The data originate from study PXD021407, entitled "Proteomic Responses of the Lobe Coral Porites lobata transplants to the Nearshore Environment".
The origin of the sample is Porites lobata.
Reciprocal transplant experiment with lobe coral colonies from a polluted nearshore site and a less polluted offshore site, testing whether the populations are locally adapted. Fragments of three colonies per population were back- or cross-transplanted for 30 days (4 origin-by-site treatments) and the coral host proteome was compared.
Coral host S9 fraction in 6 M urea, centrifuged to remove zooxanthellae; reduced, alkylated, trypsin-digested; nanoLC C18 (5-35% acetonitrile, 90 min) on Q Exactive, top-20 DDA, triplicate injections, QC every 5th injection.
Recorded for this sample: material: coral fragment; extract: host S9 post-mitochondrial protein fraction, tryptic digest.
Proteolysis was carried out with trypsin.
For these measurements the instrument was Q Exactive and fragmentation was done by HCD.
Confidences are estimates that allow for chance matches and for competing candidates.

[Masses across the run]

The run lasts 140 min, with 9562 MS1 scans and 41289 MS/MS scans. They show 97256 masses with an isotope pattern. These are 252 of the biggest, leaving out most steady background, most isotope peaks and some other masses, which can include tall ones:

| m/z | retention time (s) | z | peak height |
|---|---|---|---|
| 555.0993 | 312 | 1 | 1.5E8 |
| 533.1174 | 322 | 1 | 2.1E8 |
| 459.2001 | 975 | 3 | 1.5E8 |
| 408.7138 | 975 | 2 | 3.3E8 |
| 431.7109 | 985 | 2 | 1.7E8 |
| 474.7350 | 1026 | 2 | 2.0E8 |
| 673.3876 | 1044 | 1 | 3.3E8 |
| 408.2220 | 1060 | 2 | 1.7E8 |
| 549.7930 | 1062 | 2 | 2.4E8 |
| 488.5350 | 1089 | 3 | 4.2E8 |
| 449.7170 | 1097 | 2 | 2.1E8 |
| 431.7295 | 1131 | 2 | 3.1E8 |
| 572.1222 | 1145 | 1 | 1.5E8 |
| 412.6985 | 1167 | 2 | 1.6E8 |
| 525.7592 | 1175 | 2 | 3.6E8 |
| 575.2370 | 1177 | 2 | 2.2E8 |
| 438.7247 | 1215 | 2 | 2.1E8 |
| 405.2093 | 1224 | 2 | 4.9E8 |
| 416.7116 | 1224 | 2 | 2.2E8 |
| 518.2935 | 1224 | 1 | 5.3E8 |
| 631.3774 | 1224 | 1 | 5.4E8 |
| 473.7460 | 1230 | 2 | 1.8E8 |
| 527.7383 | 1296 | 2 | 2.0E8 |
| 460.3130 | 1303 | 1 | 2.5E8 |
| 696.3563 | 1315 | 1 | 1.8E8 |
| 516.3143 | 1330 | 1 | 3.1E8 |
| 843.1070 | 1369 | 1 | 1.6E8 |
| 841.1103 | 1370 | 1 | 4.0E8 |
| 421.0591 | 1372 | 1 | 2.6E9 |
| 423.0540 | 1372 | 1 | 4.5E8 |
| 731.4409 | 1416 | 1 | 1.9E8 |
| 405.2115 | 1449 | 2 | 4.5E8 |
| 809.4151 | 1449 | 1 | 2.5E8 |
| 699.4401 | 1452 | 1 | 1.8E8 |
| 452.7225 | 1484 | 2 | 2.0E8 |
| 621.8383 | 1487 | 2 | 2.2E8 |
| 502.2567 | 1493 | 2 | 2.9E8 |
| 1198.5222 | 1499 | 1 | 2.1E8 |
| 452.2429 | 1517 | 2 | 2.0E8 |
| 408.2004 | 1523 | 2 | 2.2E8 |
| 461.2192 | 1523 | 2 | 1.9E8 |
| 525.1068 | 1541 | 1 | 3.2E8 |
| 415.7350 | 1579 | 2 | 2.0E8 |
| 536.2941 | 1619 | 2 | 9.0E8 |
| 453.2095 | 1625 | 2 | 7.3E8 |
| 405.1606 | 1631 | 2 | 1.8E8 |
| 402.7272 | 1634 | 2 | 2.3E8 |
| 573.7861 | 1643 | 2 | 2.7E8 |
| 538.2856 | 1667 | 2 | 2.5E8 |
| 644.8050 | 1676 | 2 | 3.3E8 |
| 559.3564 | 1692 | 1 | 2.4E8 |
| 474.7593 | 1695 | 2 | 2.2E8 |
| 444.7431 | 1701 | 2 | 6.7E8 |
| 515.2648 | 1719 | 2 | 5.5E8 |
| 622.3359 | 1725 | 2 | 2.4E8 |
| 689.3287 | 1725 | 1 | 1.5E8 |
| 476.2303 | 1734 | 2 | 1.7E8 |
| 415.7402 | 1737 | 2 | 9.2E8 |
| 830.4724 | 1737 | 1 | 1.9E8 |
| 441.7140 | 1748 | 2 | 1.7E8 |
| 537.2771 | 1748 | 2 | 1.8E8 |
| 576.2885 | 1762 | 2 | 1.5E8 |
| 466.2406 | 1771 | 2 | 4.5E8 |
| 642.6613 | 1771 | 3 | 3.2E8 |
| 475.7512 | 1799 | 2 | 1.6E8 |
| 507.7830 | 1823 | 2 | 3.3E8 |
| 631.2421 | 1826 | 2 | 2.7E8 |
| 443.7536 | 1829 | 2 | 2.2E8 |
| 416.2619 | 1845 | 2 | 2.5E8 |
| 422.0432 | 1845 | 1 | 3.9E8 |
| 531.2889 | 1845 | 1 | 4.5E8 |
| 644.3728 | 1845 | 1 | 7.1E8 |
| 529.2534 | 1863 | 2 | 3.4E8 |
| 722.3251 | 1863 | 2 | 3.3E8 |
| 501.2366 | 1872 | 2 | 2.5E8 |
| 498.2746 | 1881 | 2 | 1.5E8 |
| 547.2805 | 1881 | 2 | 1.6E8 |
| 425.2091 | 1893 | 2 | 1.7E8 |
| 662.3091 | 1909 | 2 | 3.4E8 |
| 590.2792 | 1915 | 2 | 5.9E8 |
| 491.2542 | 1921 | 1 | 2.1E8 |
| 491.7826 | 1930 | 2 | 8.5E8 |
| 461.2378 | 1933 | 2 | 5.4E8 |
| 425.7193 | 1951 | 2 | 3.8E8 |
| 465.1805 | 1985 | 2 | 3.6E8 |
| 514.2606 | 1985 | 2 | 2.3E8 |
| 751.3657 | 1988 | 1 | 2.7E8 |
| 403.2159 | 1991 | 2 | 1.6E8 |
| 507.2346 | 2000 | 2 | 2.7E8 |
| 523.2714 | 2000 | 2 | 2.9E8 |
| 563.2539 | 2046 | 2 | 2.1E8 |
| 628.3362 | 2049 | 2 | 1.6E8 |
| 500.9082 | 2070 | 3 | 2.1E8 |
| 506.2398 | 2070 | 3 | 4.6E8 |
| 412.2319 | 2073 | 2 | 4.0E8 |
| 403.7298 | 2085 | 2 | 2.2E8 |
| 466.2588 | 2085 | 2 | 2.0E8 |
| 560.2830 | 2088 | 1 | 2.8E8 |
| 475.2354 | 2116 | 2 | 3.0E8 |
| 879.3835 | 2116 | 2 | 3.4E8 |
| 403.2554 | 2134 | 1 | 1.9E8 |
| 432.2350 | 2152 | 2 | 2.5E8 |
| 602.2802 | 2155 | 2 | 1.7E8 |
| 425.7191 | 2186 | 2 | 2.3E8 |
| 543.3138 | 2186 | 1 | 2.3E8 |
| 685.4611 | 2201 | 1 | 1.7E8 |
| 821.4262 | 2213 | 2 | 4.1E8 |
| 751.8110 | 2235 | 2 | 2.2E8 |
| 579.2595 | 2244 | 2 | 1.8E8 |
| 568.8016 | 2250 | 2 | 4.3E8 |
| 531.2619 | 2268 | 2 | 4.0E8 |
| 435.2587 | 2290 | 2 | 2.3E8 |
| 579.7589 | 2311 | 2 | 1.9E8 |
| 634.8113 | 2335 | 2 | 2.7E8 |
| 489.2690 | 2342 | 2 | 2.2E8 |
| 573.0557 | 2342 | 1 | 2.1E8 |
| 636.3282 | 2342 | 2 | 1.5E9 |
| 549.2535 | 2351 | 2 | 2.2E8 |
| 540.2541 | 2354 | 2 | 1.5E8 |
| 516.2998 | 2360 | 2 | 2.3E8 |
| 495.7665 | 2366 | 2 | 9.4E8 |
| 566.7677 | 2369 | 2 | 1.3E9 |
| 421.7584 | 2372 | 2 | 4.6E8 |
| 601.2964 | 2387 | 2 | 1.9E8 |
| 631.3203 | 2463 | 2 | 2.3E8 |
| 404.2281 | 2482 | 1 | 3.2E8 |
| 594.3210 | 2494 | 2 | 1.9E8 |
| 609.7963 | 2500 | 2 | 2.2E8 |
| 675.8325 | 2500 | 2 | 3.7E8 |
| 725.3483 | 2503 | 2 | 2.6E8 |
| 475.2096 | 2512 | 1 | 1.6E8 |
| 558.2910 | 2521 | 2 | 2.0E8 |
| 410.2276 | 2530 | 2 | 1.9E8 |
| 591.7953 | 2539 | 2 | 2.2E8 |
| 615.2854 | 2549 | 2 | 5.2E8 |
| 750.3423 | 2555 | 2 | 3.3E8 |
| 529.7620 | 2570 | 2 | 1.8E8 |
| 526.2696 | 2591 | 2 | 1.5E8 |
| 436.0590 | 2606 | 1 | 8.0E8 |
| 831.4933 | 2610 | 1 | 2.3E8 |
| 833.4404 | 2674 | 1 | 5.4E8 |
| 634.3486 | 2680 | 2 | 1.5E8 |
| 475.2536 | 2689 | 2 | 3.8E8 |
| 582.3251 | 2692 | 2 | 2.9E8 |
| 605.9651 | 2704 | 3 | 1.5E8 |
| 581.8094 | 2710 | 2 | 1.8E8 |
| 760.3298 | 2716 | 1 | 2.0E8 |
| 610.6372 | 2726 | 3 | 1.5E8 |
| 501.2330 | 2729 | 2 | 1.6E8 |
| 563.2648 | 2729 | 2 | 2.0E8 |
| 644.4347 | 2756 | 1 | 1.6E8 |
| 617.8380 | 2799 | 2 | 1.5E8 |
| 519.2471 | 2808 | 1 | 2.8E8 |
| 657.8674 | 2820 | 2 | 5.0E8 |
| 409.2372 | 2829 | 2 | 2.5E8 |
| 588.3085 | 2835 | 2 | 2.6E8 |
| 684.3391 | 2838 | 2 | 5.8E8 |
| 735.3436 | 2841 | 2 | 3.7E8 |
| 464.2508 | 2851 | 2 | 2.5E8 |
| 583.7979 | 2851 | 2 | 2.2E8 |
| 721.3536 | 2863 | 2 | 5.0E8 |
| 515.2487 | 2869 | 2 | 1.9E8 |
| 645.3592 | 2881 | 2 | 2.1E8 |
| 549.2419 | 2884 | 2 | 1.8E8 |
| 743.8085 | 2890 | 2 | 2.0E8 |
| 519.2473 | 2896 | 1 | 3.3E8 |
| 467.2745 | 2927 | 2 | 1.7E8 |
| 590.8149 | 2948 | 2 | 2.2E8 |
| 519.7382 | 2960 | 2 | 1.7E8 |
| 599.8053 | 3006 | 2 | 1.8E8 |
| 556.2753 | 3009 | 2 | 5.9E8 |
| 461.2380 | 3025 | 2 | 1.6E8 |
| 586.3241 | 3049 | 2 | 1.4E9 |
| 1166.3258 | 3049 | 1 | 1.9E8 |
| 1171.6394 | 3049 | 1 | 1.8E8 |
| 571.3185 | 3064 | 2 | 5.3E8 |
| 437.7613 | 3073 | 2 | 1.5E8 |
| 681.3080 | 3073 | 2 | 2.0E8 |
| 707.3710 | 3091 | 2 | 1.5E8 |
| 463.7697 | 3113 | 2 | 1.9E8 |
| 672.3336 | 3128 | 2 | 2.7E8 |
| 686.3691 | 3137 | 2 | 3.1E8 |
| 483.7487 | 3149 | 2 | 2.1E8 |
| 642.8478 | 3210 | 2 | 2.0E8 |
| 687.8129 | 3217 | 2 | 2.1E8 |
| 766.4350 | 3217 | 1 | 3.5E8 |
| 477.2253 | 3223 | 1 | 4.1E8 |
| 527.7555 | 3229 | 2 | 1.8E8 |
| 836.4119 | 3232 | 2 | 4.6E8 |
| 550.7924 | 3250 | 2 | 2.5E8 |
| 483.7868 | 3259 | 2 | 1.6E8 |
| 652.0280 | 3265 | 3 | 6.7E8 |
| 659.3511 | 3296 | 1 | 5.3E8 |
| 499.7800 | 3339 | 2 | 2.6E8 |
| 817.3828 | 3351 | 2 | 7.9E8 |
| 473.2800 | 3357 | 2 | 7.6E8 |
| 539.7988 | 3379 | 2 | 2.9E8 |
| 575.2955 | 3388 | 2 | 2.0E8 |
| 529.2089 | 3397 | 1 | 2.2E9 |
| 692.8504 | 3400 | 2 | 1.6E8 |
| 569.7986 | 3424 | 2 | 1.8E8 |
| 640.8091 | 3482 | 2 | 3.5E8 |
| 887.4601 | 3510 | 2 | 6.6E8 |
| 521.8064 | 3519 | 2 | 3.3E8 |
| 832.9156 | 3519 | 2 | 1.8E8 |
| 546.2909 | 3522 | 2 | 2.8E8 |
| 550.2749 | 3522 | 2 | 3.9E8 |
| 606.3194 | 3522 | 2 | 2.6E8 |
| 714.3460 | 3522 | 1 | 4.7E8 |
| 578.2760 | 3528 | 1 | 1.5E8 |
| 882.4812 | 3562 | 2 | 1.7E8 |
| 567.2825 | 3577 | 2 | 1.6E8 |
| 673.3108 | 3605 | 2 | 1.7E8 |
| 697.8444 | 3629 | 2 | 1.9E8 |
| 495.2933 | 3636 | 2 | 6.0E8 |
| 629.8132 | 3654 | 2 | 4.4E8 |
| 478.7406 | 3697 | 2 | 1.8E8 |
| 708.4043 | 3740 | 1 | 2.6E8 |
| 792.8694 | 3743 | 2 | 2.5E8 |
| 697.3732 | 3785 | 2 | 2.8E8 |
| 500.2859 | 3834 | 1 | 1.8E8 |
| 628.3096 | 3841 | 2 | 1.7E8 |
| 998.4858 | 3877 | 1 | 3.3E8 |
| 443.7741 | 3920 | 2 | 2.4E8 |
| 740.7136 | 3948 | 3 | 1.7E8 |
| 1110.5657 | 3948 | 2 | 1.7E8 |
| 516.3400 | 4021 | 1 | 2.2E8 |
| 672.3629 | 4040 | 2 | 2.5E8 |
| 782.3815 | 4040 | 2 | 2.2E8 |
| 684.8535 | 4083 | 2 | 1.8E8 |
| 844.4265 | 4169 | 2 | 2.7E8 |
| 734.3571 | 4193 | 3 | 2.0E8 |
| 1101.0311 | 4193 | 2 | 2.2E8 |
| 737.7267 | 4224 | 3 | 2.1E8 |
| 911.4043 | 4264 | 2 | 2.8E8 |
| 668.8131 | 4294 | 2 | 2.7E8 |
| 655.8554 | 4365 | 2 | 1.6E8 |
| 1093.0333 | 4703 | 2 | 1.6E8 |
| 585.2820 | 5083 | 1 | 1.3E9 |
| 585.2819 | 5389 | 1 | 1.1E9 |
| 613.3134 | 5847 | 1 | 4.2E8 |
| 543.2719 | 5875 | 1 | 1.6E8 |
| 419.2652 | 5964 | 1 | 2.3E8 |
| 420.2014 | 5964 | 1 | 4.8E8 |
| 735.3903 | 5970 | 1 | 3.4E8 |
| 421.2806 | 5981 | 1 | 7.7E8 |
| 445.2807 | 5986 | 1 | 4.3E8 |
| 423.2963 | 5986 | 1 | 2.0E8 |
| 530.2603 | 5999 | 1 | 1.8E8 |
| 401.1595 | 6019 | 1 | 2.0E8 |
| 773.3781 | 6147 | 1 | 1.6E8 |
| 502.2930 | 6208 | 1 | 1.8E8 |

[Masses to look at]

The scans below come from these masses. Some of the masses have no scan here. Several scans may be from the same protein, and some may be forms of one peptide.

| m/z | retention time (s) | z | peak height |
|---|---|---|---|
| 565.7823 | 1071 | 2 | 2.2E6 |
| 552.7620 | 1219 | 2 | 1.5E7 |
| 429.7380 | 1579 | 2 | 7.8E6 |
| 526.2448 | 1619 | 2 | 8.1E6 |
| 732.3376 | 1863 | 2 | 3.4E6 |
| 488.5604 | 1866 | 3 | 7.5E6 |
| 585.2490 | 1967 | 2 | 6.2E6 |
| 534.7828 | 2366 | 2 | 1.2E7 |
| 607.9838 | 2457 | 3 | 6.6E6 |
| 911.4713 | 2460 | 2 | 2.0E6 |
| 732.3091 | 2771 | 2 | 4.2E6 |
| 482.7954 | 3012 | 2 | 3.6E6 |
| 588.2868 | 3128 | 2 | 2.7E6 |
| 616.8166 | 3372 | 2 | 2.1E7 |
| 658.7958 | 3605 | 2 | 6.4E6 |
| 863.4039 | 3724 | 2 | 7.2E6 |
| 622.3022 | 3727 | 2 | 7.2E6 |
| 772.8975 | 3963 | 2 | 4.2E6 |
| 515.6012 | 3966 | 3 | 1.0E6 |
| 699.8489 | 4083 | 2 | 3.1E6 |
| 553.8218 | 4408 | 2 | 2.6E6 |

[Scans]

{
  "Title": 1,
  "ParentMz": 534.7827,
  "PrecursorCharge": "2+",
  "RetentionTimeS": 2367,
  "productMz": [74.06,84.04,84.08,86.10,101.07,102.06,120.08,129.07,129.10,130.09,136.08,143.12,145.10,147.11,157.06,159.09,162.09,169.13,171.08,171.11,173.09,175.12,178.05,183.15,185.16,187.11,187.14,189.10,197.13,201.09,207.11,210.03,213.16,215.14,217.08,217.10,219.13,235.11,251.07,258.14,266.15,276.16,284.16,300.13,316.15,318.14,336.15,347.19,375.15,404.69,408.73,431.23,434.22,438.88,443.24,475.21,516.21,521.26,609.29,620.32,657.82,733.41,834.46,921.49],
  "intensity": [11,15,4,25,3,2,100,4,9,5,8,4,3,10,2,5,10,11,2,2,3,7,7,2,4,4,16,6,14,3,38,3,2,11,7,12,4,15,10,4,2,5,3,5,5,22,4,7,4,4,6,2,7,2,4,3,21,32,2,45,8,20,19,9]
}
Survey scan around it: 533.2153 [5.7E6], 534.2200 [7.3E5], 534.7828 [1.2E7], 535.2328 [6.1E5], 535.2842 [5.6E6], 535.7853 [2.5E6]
Fragment assignments:
mz,ion
74.06,immonium T
84.04,immonium E-H2O
84.08,immonium K-NH3
86.10,immonium L/I
102.06,immonium E
120.08,immonium F
129.10,y1-H2O
130.09,y1-NH3
147.11,y1
173.09,AE-CO internal
185.16,LV-CO internal
187.11,VS internal
187.14,TL-CO internal
197.13,TL-H2O internal
201.09,AE internal
207.11,a2
213.16,LV internal
215.14,TL internal
217.10,b2-H2O
235.11,b2
258.14,y2-H2O
276.16,y2
318.14,b3-H2O
336.15,b3
347.19,y3
375.15,SSAE internal
408.73,y8-H2O++
431.23,b4-H2O
434.22,y4
521.26,y5
620.32,y6
733.41,y7
834.46,y8
921.49,y9
Likeliest peptide: FSTLVSSAEK (very strong)

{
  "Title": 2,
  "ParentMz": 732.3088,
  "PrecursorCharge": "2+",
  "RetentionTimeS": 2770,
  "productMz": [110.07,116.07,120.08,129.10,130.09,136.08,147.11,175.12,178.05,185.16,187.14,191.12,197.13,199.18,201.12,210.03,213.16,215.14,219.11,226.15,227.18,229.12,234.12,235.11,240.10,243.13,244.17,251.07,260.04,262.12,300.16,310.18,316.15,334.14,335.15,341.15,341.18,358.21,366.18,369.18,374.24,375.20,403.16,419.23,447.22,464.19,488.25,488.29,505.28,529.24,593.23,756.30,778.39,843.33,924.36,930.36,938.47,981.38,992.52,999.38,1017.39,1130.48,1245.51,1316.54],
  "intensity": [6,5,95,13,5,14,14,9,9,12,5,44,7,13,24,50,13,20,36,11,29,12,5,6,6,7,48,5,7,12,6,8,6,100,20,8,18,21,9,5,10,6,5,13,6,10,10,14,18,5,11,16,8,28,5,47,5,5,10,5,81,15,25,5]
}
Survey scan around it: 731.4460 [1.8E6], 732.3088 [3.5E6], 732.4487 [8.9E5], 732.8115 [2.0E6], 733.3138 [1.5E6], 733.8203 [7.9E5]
Fragment assignments:
mz,ion
120.08,immonium F
136.08,immonium Y
175.12,y1
191.12,a2
201.12,LS internal
219.11,b2
229.12,DL internal
300.16,ADL internal
316.15,DLS internal
334.14,b3
335.15,y2
419.23,a4
447.22,b4
464.19,y3
593.23,y4
756.30,y5
843.33,y6
930.36,y7
999.38,y8-H2O
1017.39,y8
1130.48,y9
1245.51,y10
1316.54,y11
Likeliest peptide: FADLSSSYEEC(cam)R (very strong)

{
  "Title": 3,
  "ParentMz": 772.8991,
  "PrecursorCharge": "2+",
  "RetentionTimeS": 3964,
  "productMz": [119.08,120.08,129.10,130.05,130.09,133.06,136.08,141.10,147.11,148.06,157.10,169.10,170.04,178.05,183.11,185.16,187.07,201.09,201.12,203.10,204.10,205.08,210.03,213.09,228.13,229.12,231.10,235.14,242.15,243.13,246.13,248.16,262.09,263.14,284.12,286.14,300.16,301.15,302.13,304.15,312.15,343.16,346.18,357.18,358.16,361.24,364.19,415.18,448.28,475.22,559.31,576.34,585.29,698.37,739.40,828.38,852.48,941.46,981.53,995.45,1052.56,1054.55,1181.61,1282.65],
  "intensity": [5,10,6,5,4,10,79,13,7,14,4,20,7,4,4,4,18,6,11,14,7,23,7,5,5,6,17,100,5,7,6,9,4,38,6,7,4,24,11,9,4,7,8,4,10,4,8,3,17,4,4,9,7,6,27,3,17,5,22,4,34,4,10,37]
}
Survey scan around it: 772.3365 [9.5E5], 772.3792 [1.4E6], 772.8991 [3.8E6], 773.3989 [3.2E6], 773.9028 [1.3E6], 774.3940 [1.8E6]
Fragment assignments:
mz,ion
129.10,y1-H2O
130.09,y1-NH3
136.08,immonium Y
147.11,y1
183.11,VT-H2O internal
201.09,EA internal
201.12,VT internal
203.10,TE-CO internal
213.09,TE-H2O internal
231.10,TE internal
235.14,a2
243.13,EL internal
248.16,y2
263.14,b2
284.12,TEA-H2O internal
302.13,TEA internal
346.18,b3-H2O
361.24,y3
364.19,b3
448.28,y4
475.22,b4-H2O
559.31,y5-NH3
576.34,y5
739.40,y6
852.48,y7
981.53,y8
1052.56,y9
1181.61,y10
1282.65,y11
Likeliest peptide: YVTEAELYQSLTK (very strong)

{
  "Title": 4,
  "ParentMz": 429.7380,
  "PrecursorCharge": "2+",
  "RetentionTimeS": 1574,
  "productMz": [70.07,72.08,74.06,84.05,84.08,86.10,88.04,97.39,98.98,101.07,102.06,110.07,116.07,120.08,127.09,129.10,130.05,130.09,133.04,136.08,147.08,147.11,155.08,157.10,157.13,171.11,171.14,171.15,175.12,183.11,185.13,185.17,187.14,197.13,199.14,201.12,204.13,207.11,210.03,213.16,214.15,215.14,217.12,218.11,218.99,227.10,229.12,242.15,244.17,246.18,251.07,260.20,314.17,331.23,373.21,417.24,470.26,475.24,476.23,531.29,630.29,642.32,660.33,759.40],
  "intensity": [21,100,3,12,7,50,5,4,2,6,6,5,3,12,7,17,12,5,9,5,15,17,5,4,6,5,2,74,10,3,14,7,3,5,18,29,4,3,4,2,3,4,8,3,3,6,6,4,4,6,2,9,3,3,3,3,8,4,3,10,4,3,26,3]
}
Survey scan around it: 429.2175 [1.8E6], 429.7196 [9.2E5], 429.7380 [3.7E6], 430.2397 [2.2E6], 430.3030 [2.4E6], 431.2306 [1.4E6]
Fragment assignments:
mz,ion
72.08,immonium V
84.05,immonium E-H2O
86.10,immonium L/I
102.06,immonium E
171.15,a2
175.12,y1
199.14,b2
201.12,VE-CO internal
229.12,VE internal
417.24,y3
531.29,y4
642.32,y5-H2O
660.33,y5
759.40,y6
Likeliest peptide: VVENLER (moderate)

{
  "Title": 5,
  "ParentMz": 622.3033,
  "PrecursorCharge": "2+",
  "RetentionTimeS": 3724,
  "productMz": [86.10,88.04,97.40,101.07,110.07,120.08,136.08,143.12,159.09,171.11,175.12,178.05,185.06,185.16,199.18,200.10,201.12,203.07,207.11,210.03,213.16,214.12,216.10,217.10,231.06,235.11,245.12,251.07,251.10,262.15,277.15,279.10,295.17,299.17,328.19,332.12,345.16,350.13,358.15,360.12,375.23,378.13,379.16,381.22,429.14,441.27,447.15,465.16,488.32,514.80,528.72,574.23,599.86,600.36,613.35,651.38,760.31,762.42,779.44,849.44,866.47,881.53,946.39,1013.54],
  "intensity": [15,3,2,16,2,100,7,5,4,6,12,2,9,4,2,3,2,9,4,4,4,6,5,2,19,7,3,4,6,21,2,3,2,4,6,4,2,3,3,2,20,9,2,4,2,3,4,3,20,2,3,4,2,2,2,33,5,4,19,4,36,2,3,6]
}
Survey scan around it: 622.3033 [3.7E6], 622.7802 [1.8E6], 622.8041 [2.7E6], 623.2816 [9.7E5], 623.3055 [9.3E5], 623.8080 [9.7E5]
Fragment assignments:
mz,ion
86.10,immonium L/I
88.04,a1
101.07,immonium Q
120.08,immonium F
136.08,immonium Y
175.12,y1
201.12,IS internal
203.07,a2
207.11,FS-CO internal
216.10,SQ internal
217.10,FS-H2O internal
231.06,b2
235.11,FS internal
245.12,y2-NH3
262.15,y2
277.15,YI internal
350.13,a3
360.12,b3-H2O
375.23,y3
378.13,b3
379.16,SQY internal
381.22,y6-H2O++
447.15,b4-H2O
465.16,b4
488.32,y4
651.38,y5
762.42,y6-NH3
779.44,y6
849.44,y7-NH3
866.47,y7
1013.54,y8
Likeliest peptide: DDFSQYIISR (very strong)

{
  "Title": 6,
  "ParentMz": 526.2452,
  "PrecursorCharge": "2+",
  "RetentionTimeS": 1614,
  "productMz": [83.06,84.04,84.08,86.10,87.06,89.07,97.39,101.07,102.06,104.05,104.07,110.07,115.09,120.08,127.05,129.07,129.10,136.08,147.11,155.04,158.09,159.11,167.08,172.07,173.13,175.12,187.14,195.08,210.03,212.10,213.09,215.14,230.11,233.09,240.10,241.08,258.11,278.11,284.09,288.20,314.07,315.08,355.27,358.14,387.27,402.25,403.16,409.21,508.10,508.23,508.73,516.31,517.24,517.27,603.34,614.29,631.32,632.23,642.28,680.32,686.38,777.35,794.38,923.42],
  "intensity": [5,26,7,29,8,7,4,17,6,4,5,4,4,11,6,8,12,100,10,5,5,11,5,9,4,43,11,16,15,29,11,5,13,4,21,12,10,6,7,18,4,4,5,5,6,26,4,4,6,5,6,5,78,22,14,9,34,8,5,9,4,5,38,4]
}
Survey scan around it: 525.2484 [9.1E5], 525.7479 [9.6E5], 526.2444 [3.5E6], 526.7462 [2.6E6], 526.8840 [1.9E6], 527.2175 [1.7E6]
Fragment assignments:
mz,ion
84.04,immonium E-H2O
86.10,immonium L/I
87.06,immonium N
101.07,a1
102.06,immonium E
136.08,immonium Y
158.09,y1-NH3
175.12,y1
230.11,a2
240.10,b2-H2O
241.08,b2-NH3
258.11,b2
278.11,YN internal
288.20,y2
402.25,y3
403.16,b3-H2O
517.24,precursor-H2O++
517.27,y4
614.29,y5-NH3
631.32,y5
632.23,b5-H2O
777.35,y6-NH3
794.38,y6
923.42,y7
Likeliest peptide: QEYNDNLR (very strong)

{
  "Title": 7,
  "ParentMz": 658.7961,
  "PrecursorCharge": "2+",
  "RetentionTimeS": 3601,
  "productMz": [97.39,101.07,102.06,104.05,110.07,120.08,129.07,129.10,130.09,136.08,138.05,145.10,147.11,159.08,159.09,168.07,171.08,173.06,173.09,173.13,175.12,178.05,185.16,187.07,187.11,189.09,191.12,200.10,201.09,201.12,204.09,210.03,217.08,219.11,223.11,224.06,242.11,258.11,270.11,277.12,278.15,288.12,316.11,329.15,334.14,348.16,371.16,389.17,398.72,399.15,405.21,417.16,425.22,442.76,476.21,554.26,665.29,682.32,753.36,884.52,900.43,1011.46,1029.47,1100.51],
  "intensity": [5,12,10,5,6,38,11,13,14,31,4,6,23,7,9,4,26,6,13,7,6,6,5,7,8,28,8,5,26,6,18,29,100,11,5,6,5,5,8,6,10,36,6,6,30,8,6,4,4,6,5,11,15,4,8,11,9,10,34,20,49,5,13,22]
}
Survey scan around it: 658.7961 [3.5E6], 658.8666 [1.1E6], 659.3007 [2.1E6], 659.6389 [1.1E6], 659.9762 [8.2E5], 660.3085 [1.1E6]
Fragment assignments:
mz,ion
101.07,immonium Q
102.06,immonium E
104.05,immonium M
120.08,immonium F
129.10,y1-H2O
130.09,y1-NH3
147.11,y1
159.08,DA-CO internal
173.09,AE-CO internal
187.07,DA internal
189.09,a2
191.12,FA-CO internal
200.10,AQ internal
201.09,AE internal
217.08,b2
219.11,FA internal
258.11,QE internal
270.11,b3-H2O
277.12,EF internal
278.15,y2
288.12,b3
316.11,DAE internal
329.15,AQE internal
348.16,AEF internal
389.17,a4
399.15,b4-H2O
417.16,b4
425.22,y3
476.21,EFAQ internal
554.26,y4
665.29,y5-NH3
682.32,y5
753.36,y6
900.43,y7
1011.46,y8-H2O
1029.47,y8
1100.51,y9
Likeliest peptide: TDAEFAQEFMK (very strong)

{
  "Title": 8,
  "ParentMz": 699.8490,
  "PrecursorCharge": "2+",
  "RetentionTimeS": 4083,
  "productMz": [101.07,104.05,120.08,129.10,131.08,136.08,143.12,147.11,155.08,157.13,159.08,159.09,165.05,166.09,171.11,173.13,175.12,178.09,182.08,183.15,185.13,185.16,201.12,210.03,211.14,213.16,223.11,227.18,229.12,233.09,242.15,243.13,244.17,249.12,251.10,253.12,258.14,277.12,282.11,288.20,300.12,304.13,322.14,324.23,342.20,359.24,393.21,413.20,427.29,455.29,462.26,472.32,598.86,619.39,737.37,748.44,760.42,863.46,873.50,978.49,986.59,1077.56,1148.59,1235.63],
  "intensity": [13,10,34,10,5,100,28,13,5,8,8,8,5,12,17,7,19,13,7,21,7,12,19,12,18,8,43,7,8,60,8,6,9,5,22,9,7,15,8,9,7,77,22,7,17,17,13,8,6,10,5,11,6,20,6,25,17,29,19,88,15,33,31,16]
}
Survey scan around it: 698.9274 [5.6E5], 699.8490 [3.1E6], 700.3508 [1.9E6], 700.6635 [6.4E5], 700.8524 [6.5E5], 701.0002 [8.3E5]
Fragment assignments:
mz,ion
120.08,immonium F
131.08,SA-CO internal
136.08,immonium Y
143.12,AV-CO internal
157.13,LA-CO internal
159.08,SA internal
171.11,AV internal
175.12,y1
185.13,LA internal
223.11,a2
233.09,b2-H2O
249.12,EF-CO internal
251.10,b2
258.14,SAV internal
277.12,EF internal
288.20,y2
304.13,b3-H2O
322.14,b3
359.24,y3
472.32,y4
619.39,y5
748.44,y6
863.46,y7
978.49,y8
1077.56,y9
1148.59,y10
1235.63,y11
Likeliest peptide: YSAVDDEFLALR (very strong)

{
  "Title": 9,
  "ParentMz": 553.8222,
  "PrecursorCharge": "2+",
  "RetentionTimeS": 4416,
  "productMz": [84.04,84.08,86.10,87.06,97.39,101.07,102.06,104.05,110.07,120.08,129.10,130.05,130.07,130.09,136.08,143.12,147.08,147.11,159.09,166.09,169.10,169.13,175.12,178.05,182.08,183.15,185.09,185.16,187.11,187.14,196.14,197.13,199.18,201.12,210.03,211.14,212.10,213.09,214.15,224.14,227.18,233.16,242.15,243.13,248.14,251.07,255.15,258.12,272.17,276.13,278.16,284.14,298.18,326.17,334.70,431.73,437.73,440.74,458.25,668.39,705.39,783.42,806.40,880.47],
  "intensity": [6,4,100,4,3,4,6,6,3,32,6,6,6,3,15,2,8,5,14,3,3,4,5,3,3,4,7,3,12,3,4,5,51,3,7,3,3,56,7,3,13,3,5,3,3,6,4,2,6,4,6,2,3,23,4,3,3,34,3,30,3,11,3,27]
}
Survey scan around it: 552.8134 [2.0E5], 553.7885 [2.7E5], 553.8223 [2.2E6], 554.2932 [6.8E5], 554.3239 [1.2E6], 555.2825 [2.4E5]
Fragment assignments:
mz,ion
86.10,immonium L/I
159.09,immonium W
175.12,y1
183.15,LP-CO internal
185.09,PD-CO internal
199.18,a2
211.14,LP internal
213.09,PD internal
227.18,b2
255.15,y2-NH3
272.17,y2
278.16,y4++
284.14,PW internal
326.17,LPD internal
334.70,y5++
431.73,y7-H2O++
440.74,y7++
458.25,y3
668.39,y5
783.42,y6
880.47,y7
Likeliest peptide: LLPDLPWPR (very strong)

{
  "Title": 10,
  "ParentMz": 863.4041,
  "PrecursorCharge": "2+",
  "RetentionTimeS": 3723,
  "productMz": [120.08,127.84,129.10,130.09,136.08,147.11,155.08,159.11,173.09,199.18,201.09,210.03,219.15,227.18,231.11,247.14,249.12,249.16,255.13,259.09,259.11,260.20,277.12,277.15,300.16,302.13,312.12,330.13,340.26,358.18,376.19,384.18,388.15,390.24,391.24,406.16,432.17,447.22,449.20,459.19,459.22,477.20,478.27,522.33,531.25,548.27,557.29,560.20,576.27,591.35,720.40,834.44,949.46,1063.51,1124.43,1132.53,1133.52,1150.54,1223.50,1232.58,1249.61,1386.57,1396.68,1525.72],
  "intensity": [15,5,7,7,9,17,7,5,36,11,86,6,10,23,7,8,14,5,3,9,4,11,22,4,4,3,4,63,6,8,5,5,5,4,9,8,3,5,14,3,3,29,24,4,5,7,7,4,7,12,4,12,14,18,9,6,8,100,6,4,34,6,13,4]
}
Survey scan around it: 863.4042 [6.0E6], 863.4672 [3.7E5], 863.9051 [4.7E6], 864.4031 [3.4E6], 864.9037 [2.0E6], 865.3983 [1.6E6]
Fragment assignments:
mz,ion
120.08,immonium F
129.10,y1-H2O
130.09,y1-NH3
147.11,y1
173.09,a2
201.09,b2
219.15,FV-CO internal
247.14,FV internal
249.12,EF-CO internal
259.09,EE internal
259.11,EF-H2O internal
260.20,y2
277.12,EF internal
302.13,a3
312.12,b3-H2O
330.13,b3
358.18,EFV-H2O internal
376.19,EFV internal
388.15,EEF-H2O internal
391.24,y3
406.16,EEF internal
449.20,a4
459.19,b4-H2O
477.20,b4
478.27,y4
548.27,a5
576.27,b5
591.35,y5
720.40,y6
834.44,y7
949.46,y8
1063.51,y9
1132.53,y10-H2O
1133.52,y10-NH3
1150.54,y10
1232.58,y11-NH3
1249.61,y11
1396.68,y12
1525.72,y13
Likeliest peptide: AEEFVSNDNELSMLK (very strong)

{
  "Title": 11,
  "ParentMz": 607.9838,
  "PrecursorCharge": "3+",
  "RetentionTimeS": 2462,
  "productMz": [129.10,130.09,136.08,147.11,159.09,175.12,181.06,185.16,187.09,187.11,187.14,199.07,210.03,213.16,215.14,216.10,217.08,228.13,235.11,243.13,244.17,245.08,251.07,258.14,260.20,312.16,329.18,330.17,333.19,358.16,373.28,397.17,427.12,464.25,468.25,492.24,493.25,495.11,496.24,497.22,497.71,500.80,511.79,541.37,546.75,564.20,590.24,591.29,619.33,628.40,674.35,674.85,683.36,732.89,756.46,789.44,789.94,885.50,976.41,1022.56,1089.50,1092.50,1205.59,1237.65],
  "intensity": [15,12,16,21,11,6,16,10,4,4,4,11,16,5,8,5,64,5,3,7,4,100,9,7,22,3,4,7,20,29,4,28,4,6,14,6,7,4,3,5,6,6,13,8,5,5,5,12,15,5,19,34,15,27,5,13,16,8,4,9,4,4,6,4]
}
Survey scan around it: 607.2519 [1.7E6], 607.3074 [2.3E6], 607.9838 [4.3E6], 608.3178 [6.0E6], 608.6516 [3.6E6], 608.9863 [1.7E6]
Fragment assignments:
mz,ion
129.10,y1-H2O
130.09,y1-NH3
147.11,y1
185.16,LV-CO internal
187.14,y3++
213.16,LV internal
215.14,EL-CO internal
216.10,QS internal
217.08,a2
228.13,VQ internal
243.13,EL internal
245.08,b2
260.20,y2
330.17,a3
358.16,b3
373.28,y3
511.79,y9++
541.37,y5
619.33,y11++
628.40,y6
674.35,y12-H2O++
674.85,y12-NH3++
683.36,y12++
732.89,y13++
756.46,y7
789.44,y14++
789.94,y14++ isotope
885.50,y8
1022.56,y9
1237.65,y11
Likeliest peptide: DELVQSQHEQSPAIIK (very strong)

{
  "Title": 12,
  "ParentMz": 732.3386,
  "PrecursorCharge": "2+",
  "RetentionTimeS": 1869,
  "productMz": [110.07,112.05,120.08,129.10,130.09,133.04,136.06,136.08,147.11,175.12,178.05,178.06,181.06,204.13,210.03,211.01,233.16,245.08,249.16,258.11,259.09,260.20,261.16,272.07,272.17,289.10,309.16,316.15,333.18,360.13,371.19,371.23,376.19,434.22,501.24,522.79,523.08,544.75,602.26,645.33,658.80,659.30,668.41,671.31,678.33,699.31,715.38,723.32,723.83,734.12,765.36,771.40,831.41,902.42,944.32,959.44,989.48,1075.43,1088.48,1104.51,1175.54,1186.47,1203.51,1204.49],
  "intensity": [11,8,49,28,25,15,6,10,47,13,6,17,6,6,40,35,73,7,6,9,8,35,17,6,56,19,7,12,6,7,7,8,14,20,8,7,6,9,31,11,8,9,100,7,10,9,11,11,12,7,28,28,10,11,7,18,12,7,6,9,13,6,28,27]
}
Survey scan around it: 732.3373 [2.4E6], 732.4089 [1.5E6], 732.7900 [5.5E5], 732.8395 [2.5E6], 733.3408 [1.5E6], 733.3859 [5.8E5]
Fragment assignments:
mz,ion
110.07,immonium H
120.08,immonium F
129.10,y1-H2O
130.09,y1-NH3
147.11,y1
233.16,a2
245.08,DE internal
260.20,y2
261.16,b2
371.23,y3-H2O
376.19,b3
544.75,y10++
602.26,y11++
658.80,y12++
659.30,y12++ isotope
671.31,a6
678.33,y6
699.31,b6
723.32,precursor-H2O++
723.83,precursor-H2O++ isotope
765.36,y7
902.42,y8
959.44,y9
1075.43,b10
1088.48,y10
1186.47,b11-H2O
1203.51,y11
1204.49,b11
Likeliest peptide: FIDEGHSSSDEIK (very strong)

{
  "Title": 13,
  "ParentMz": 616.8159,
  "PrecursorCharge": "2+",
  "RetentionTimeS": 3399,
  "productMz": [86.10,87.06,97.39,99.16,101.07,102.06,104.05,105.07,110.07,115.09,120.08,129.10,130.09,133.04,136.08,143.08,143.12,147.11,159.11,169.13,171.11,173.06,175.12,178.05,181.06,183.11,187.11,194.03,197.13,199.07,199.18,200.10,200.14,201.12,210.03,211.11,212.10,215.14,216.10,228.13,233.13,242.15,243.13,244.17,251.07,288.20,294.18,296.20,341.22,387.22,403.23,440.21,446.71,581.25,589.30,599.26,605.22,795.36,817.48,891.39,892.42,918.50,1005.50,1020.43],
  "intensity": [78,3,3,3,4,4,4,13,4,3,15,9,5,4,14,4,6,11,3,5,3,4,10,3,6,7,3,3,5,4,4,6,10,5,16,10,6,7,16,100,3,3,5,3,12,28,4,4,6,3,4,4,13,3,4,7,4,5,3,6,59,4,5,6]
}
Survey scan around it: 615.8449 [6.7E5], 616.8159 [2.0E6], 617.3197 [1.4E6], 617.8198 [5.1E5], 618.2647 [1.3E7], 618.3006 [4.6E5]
Fragment assignments:
mz,ion
86.10,immonium L/I
87.06,immonium N
136.08,immonium Y
175.12,y1
200.14,a2
211.11,b2-NH3
212.10,PN internal
228.13,b2
288.20,y2
341.22,b3
403.23,y3
446.71,y7++
605.22,PNYDD internal
795.36,y6
892.42,y7
1005.50,y8
Likeliest peptide: INIPNYDDIR (very strong)

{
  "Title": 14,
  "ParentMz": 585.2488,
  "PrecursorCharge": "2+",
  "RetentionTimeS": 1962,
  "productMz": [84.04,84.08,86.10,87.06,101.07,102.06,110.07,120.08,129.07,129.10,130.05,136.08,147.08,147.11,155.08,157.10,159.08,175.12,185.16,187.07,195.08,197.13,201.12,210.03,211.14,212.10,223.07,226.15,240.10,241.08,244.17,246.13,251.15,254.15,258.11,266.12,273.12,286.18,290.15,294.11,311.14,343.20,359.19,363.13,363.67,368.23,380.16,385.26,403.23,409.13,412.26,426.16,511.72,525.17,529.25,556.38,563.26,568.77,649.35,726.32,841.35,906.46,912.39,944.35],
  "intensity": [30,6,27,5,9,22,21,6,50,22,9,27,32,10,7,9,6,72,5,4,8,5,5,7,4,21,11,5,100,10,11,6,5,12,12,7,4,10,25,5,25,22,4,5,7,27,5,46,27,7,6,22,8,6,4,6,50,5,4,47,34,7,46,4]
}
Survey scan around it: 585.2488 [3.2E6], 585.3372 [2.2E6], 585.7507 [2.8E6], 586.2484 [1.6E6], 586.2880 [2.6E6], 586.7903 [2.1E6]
Fragment assignments:
mz,ion
84.04,immonium E-H2O
86.10,immonium L/I
101.07,immonium Q
102.06,a1
136.08,immonium Y
159.08,AD-CO internal
175.12,y1
187.07,AD internal
240.10,b2-H2O
241.08,b2-NH3
258.11,b2
273.12,y2-NH3
290.15,y2
311.14,b3-H2O
363.67,y5++
403.23,y3
426.16,b4-H2O
511.72,y8-H2O++
563.26,y4
726.32,y5
841.35,y6
912.39,y7
Likeliest peptide: EQADYC(cam)IDR (very strong)

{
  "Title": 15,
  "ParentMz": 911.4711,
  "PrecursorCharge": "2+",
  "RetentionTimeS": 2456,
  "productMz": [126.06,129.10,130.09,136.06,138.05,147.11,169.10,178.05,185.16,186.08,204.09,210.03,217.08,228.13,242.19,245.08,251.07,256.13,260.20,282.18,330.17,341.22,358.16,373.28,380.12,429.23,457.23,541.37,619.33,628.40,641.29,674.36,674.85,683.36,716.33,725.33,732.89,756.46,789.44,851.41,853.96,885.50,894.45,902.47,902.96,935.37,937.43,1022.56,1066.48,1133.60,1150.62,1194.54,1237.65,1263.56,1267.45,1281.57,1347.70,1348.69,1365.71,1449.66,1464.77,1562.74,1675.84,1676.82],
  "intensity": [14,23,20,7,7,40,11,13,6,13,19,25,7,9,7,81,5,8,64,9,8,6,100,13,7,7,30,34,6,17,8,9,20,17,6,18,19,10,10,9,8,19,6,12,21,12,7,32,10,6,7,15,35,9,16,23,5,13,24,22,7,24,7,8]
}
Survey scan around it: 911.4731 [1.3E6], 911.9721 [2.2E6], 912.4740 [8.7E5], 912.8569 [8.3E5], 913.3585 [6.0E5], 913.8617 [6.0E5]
Same neutral mass as scan 11, in a different charge state and at about the same time. Shared peaks include that scan's y7, y8, y9, y11, y11++, y12++, y13++ and y14++.
Fragment assignments:
mz,ion
129.10,y1-H2O
130.09,y1-NH3
147.11,y1
169.10,PA internal
217.08,a2
228.13,VQ internal
242.19,y2-H2O
245.08,b2
256.13,SPA internal
260.20,y2
282.18,PAI internal
330.17,a3
341.22,LVQ internal
358.16,b3
373.28,y3
429.23,a4
457.23,b4
541.37,y5
619.33,y11++
628.40,y6
641.29,b11++
674.36,y12-H2O++
674.85,y12-NH3++
683.36,y12++
716.33,b13-H2O++
725.33,b13++
732.89,y13++
756.46,y7
789.44,y14++
853.96,y15++
885.50,y8
902.47,precursor-H2O++
902.96,precursor-NH3++
937.43,b8
1022.56,y9
1066.48,b9
1133.60,y10-NH3
1150.62,y10
1194.54,b10
1237.65,y11
1263.56,b11-H2O
1281.57,b11
1347.70,y12-H2O
1348.69,y12-NH3
1365.71,y12
1449.66,b13
1464.77,y13
1562.74,b14
1675.84,b15
Likeliest peptide: DELVQSQHEQSPAIIK (very strong)

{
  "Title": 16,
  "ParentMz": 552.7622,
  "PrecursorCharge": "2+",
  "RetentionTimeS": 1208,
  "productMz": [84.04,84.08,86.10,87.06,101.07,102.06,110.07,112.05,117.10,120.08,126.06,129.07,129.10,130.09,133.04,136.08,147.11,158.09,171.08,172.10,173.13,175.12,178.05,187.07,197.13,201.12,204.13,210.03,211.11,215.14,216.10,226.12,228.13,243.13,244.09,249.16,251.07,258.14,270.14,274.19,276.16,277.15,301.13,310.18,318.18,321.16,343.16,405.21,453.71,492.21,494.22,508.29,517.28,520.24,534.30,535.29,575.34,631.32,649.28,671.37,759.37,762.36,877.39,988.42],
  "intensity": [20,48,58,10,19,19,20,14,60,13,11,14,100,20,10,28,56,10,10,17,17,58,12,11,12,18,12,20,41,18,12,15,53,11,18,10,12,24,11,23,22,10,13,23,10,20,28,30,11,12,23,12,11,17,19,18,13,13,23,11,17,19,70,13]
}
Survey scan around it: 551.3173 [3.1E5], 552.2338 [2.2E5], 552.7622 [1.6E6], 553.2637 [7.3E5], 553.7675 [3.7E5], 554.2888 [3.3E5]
Fragment assignments:
mz,ion
84.04,immonium E-H2O
84.08,immonium K-NH3
86.10,immonium L/I
87.06,immonium N
101.07,immonium Q
102.06,immonium E
129.10,y1-H2O
130.09,y1-NH3
147.11,y1
211.11,b2-NH3
228.13,b2
318.18,y3
343.16,b3
405.21,y4
494.22,y9-H2O++
520.24,y5
649.28,y6
762.36,y7
877.39,y8
988.42,y9-NH3
Likeliest peptide: VQDIEDSGNK (very strong)

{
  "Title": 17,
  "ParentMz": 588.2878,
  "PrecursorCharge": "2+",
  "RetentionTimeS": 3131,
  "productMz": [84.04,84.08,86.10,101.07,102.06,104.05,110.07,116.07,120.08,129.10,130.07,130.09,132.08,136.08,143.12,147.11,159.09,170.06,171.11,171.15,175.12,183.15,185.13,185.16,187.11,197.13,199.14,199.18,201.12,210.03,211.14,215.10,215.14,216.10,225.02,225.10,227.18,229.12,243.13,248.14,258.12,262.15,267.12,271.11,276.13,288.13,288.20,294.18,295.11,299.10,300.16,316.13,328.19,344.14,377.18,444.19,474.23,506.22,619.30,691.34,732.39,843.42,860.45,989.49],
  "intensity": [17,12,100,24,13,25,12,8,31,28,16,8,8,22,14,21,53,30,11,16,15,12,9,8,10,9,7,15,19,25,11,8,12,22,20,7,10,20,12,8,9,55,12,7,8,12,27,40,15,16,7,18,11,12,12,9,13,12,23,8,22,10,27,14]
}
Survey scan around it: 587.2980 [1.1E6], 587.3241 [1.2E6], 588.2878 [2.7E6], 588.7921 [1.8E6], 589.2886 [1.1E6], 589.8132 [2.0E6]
Fragment assignments:
mz,ion
84.04,immonium E-H2O
86.10,immonium L/I
101.07,immonium Q
102.06,immonium E
159.09,immonium W
175.12,y1
262.15,y2
288.13,a2
316.13,b2
377.18,y3
444.19,b3
506.22,y4
619.30,y5
732.39,y6
843.42,y7-NH3
860.45,y7
989.49,y8
Likeliest peptide: WEQLLEDSR (very strong)

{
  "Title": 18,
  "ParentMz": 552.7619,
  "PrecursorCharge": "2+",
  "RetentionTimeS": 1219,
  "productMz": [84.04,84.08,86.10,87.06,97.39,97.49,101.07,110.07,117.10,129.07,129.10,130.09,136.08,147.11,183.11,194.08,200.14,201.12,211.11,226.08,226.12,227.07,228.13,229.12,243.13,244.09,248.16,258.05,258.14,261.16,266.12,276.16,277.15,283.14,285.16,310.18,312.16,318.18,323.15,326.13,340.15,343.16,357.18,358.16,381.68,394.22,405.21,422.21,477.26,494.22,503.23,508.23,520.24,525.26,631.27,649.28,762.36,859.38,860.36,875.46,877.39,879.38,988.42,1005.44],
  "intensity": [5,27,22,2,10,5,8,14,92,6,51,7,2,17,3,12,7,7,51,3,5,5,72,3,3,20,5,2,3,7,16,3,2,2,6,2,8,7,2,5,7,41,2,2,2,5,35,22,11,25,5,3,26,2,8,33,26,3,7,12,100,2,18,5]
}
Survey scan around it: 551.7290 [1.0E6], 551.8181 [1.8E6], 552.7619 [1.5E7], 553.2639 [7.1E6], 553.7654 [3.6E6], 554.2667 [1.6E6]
The same precursor as scan 16 and at about the same time. The peaks in common include that scan's b3, y1, y3, y4, y5, y6, y7 and y8.
Fragment assignments:
mz,ion
84.04,immonium E-H2O
84.08,immonium K-NH3
86.10,immonium L/I
87.06,immonium N
101.07,immonium Q
129.10,y1-H2O
130.09,y1-NH3
147.11,y1
200.14,a2
201.12,DI-CO internal
211.11,b2-NH3
228.13,b2
229.12,DI internal
243.13,IE internal
244.09,QD internal
261.16,y2
318.18,y3
326.13,b3-NH3
340.15,DIE-H2O internal
343.16,b3
357.18,QDI internal
358.16,DIE internal
381.68,y7++
405.21,y4
494.22,y9-H2O++
503.23,y9++
520.24,y5
631.27,y6-H2O
649.28,y6
762.36,y7
859.38,y8-H2O
860.36,y8-NH3
877.39,y8
988.42,y9-NH3
1005.44,y9
Likeliest peptide: VQDIEDSGNK (very strong)

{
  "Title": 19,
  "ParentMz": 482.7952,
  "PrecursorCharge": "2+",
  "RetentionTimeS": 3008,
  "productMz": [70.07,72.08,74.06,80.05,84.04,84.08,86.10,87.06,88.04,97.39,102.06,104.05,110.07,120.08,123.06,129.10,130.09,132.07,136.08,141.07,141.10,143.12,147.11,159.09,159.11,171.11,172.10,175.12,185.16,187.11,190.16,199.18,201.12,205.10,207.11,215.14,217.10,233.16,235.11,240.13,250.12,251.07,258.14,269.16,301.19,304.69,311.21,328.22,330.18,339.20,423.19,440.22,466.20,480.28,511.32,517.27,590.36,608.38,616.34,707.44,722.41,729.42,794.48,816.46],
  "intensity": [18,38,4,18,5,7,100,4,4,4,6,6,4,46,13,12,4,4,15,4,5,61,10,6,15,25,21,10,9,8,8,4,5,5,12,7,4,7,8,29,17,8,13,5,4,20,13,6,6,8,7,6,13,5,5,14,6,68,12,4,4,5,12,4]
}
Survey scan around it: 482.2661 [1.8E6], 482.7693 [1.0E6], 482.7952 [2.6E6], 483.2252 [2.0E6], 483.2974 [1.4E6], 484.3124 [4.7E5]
Fragment assignments:
mz,ion
70.07,immonium P
72.08,immonium V
84.08,immonium K-NH3
86.10,immonium L/I
129.10,y1-H2O
130.09,y1-NH3
143.12,a2
147.11,y1
159.11,SV-CO internal
171.11,b2
187.11,SV internal
201.12,LS internal
240.13,b3-H2O
258.14,b3
301.19,y3
304.69,y6++
339.20,b4-H2O
511.32,y5
608.38,y6
707.44,y7
794.48,y8
Likeliest peptide: GLSVPPLGPK (very strong)

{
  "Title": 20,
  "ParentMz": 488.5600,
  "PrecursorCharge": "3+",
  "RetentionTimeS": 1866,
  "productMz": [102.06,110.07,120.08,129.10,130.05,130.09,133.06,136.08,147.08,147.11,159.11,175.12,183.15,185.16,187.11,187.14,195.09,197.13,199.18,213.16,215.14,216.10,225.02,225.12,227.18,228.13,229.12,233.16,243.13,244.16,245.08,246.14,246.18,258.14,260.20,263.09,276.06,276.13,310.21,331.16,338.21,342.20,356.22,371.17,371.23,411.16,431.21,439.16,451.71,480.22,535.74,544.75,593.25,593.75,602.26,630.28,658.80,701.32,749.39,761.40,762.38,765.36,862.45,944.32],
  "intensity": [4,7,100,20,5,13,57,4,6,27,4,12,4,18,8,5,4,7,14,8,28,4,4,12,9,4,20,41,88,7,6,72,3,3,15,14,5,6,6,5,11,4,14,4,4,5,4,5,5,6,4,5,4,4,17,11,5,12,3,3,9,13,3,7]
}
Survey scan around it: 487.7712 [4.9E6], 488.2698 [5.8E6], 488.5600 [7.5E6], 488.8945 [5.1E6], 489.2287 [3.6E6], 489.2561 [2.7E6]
The same neutral mass as scan 12, in a different charge state and at about the same time. Recurring here: scan 12's y1, y2, y7, y10++, y11++ and y12++.
Fragment assignments:
mz,ion
102.06,immonium E
110.07,immonium H
120.08,immonium F
129.10,y1-H2O
130.09,y1-NH3
147.11,y1
233.16,a2
260.20,y2
371.23,y3-H2O
411.16,EGHS internal
439.16,DEGH internal
451.71,y8++
480.22,y9++
535.74,y10-H2O++
544.75,y10++
593.25,y11-H2O++
593.75,y11-H2O++ isotope
602.26,y11++
658.80,y12++
765.36,y7
Likeliest peptide: FIDEGHSSSDEIK (very strong)

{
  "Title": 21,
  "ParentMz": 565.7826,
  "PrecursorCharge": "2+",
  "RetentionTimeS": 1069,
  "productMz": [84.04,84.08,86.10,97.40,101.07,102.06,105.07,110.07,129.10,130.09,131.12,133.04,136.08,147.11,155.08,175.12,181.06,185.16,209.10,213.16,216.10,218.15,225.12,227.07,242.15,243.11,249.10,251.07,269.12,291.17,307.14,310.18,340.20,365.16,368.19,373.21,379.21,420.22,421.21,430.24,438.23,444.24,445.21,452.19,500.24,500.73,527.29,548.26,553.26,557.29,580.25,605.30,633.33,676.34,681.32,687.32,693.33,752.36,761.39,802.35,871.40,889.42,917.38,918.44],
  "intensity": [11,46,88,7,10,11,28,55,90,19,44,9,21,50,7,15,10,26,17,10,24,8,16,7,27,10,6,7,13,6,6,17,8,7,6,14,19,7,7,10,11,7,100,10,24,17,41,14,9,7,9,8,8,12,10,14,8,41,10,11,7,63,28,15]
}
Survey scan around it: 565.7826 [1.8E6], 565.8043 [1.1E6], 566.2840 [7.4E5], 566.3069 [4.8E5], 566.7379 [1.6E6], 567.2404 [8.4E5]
Fragment assignments:
mz,ion
84.04,immonium Q-NH3
84.08,immonium K-NH3
86.10,immonium L/I
101.07,immonium Q
110.07,immonium H
129.10,y1-H2O
130.09,y1-NH3
136.08,immonium Y
147.11,y1
209.10,HA internal
225.12,b2-NH3
242.15,b2
310.18,y2
379.21,b3
420.22,y3-H2O
421.21,y3-NH3
438.23,y3
445.21,y7++
452.19,HAQD internal
500.24,y8-H2O++
500.73,y8-NH3++
553.26,y4
681.32,y5
693.33,b6
752.36,y6
871.40,y7-H2O
889.42,y7
Likeliest peptide: LQHAQDQYK (very strong)

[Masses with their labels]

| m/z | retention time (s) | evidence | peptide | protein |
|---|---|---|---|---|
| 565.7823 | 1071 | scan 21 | LQHAQDQYK | Spectrin alpha chain (A0ABN8NM60) |
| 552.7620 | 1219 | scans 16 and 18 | VQDIEDSGNK | Spectrin alpha chain (A0ABN8NM60) |
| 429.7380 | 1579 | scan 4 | VVENLER (uncertain) | Dipeptidyl peptidase 3 (A0ABN8N120), if the peptide is right |
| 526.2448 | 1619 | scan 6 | QEYNDNLR | Spectrin alpha chain (A0ABN8NM60) |
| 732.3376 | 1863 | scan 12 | FIDEGHSSSDEIK | Spectrin alpha chain (A0ABN8NM60) |
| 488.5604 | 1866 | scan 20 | FIDEGHSSSDEIK | Spectrin alpha chain (A0ABN8NM60) |
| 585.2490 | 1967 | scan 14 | EQADYC(cam)IDR | Spectrin alpha chain (A0ABN8NM60) |
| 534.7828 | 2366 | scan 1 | FSTLVSSAEK | Dipeptidyl peptidase 3 (A0ABN8N120) |
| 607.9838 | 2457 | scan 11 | DELVQSQHEQSPAIIK | Spectrin alpha chain (A0ABN8NM60) |
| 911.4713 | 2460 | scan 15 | DELVQSQHEQSPAIIK | Spectrin alpha chain (A0ABN8NM60) |
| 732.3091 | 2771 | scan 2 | FADLSSSYEEC(cam)R | Dipeptidyl peptidase 3 (A0ABN8N120) |
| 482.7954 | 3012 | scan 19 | GLSVPPLGPK | Calponin (A0ABN8MNR4) |
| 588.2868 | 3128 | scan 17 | WEQLLEDSR | Spectrin alpha chain (A0ABN8NM60) |
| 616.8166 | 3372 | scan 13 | INIPNYDDIR | Dipeptidyl peptidase 3 (A0ABN8N120) |
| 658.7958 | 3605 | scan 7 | TDAEFAQEFMK | Dipeptidyl peptidase 3 (A0ABN8N120) |
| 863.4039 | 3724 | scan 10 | AEEFVSNDNELSMLK | Dipeptidyl peptidase 3 (A0ABN8N120) |
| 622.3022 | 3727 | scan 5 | DDFSQYIISR | Dipeptidyl peptidase 3 (A0ABN8N120) |
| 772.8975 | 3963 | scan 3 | YVTEAELYQSLTK | Spectrin alpha chain (A0ABN8NM60) |
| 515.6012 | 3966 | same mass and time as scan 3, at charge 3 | YVTEAELYQSLTK | Spectrin alpha chain (A0ABN8NM60) |
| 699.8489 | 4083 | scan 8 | YSAVDDEFLALR | Dipeptidyl peptidase 3 (A0ABN8N120) |
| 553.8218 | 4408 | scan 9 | LLPDLPWPR | Dipeptidyl peptidase 3 (A0ABN8N120) |

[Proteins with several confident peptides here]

- Scans 1, 2, 5, 7, 8, 9, 10 and 13: 8 peptides of Dipeptidyl peptidase 3 (PLOB_00045633, A0ABN8N120). These scans cover residues 6-15, 186-196, 277-291, 355-373, 402-411, 509-520 and 654-665 of its 731 residues. Scan 4 may belong here too.
- Scans 3, 6, 11, 12, 14, 15, 16, 17, 18, 20 and 21: 8 peptides of Spectrin alpha chain (PLOB_00023024, A0ABN8NM60). These scans cover residues 1777-1789, 1873-1882, 1988-2003, 2012-2020, 2026-2034, 2147-2154 and 2365-2386 of its 2415 residues.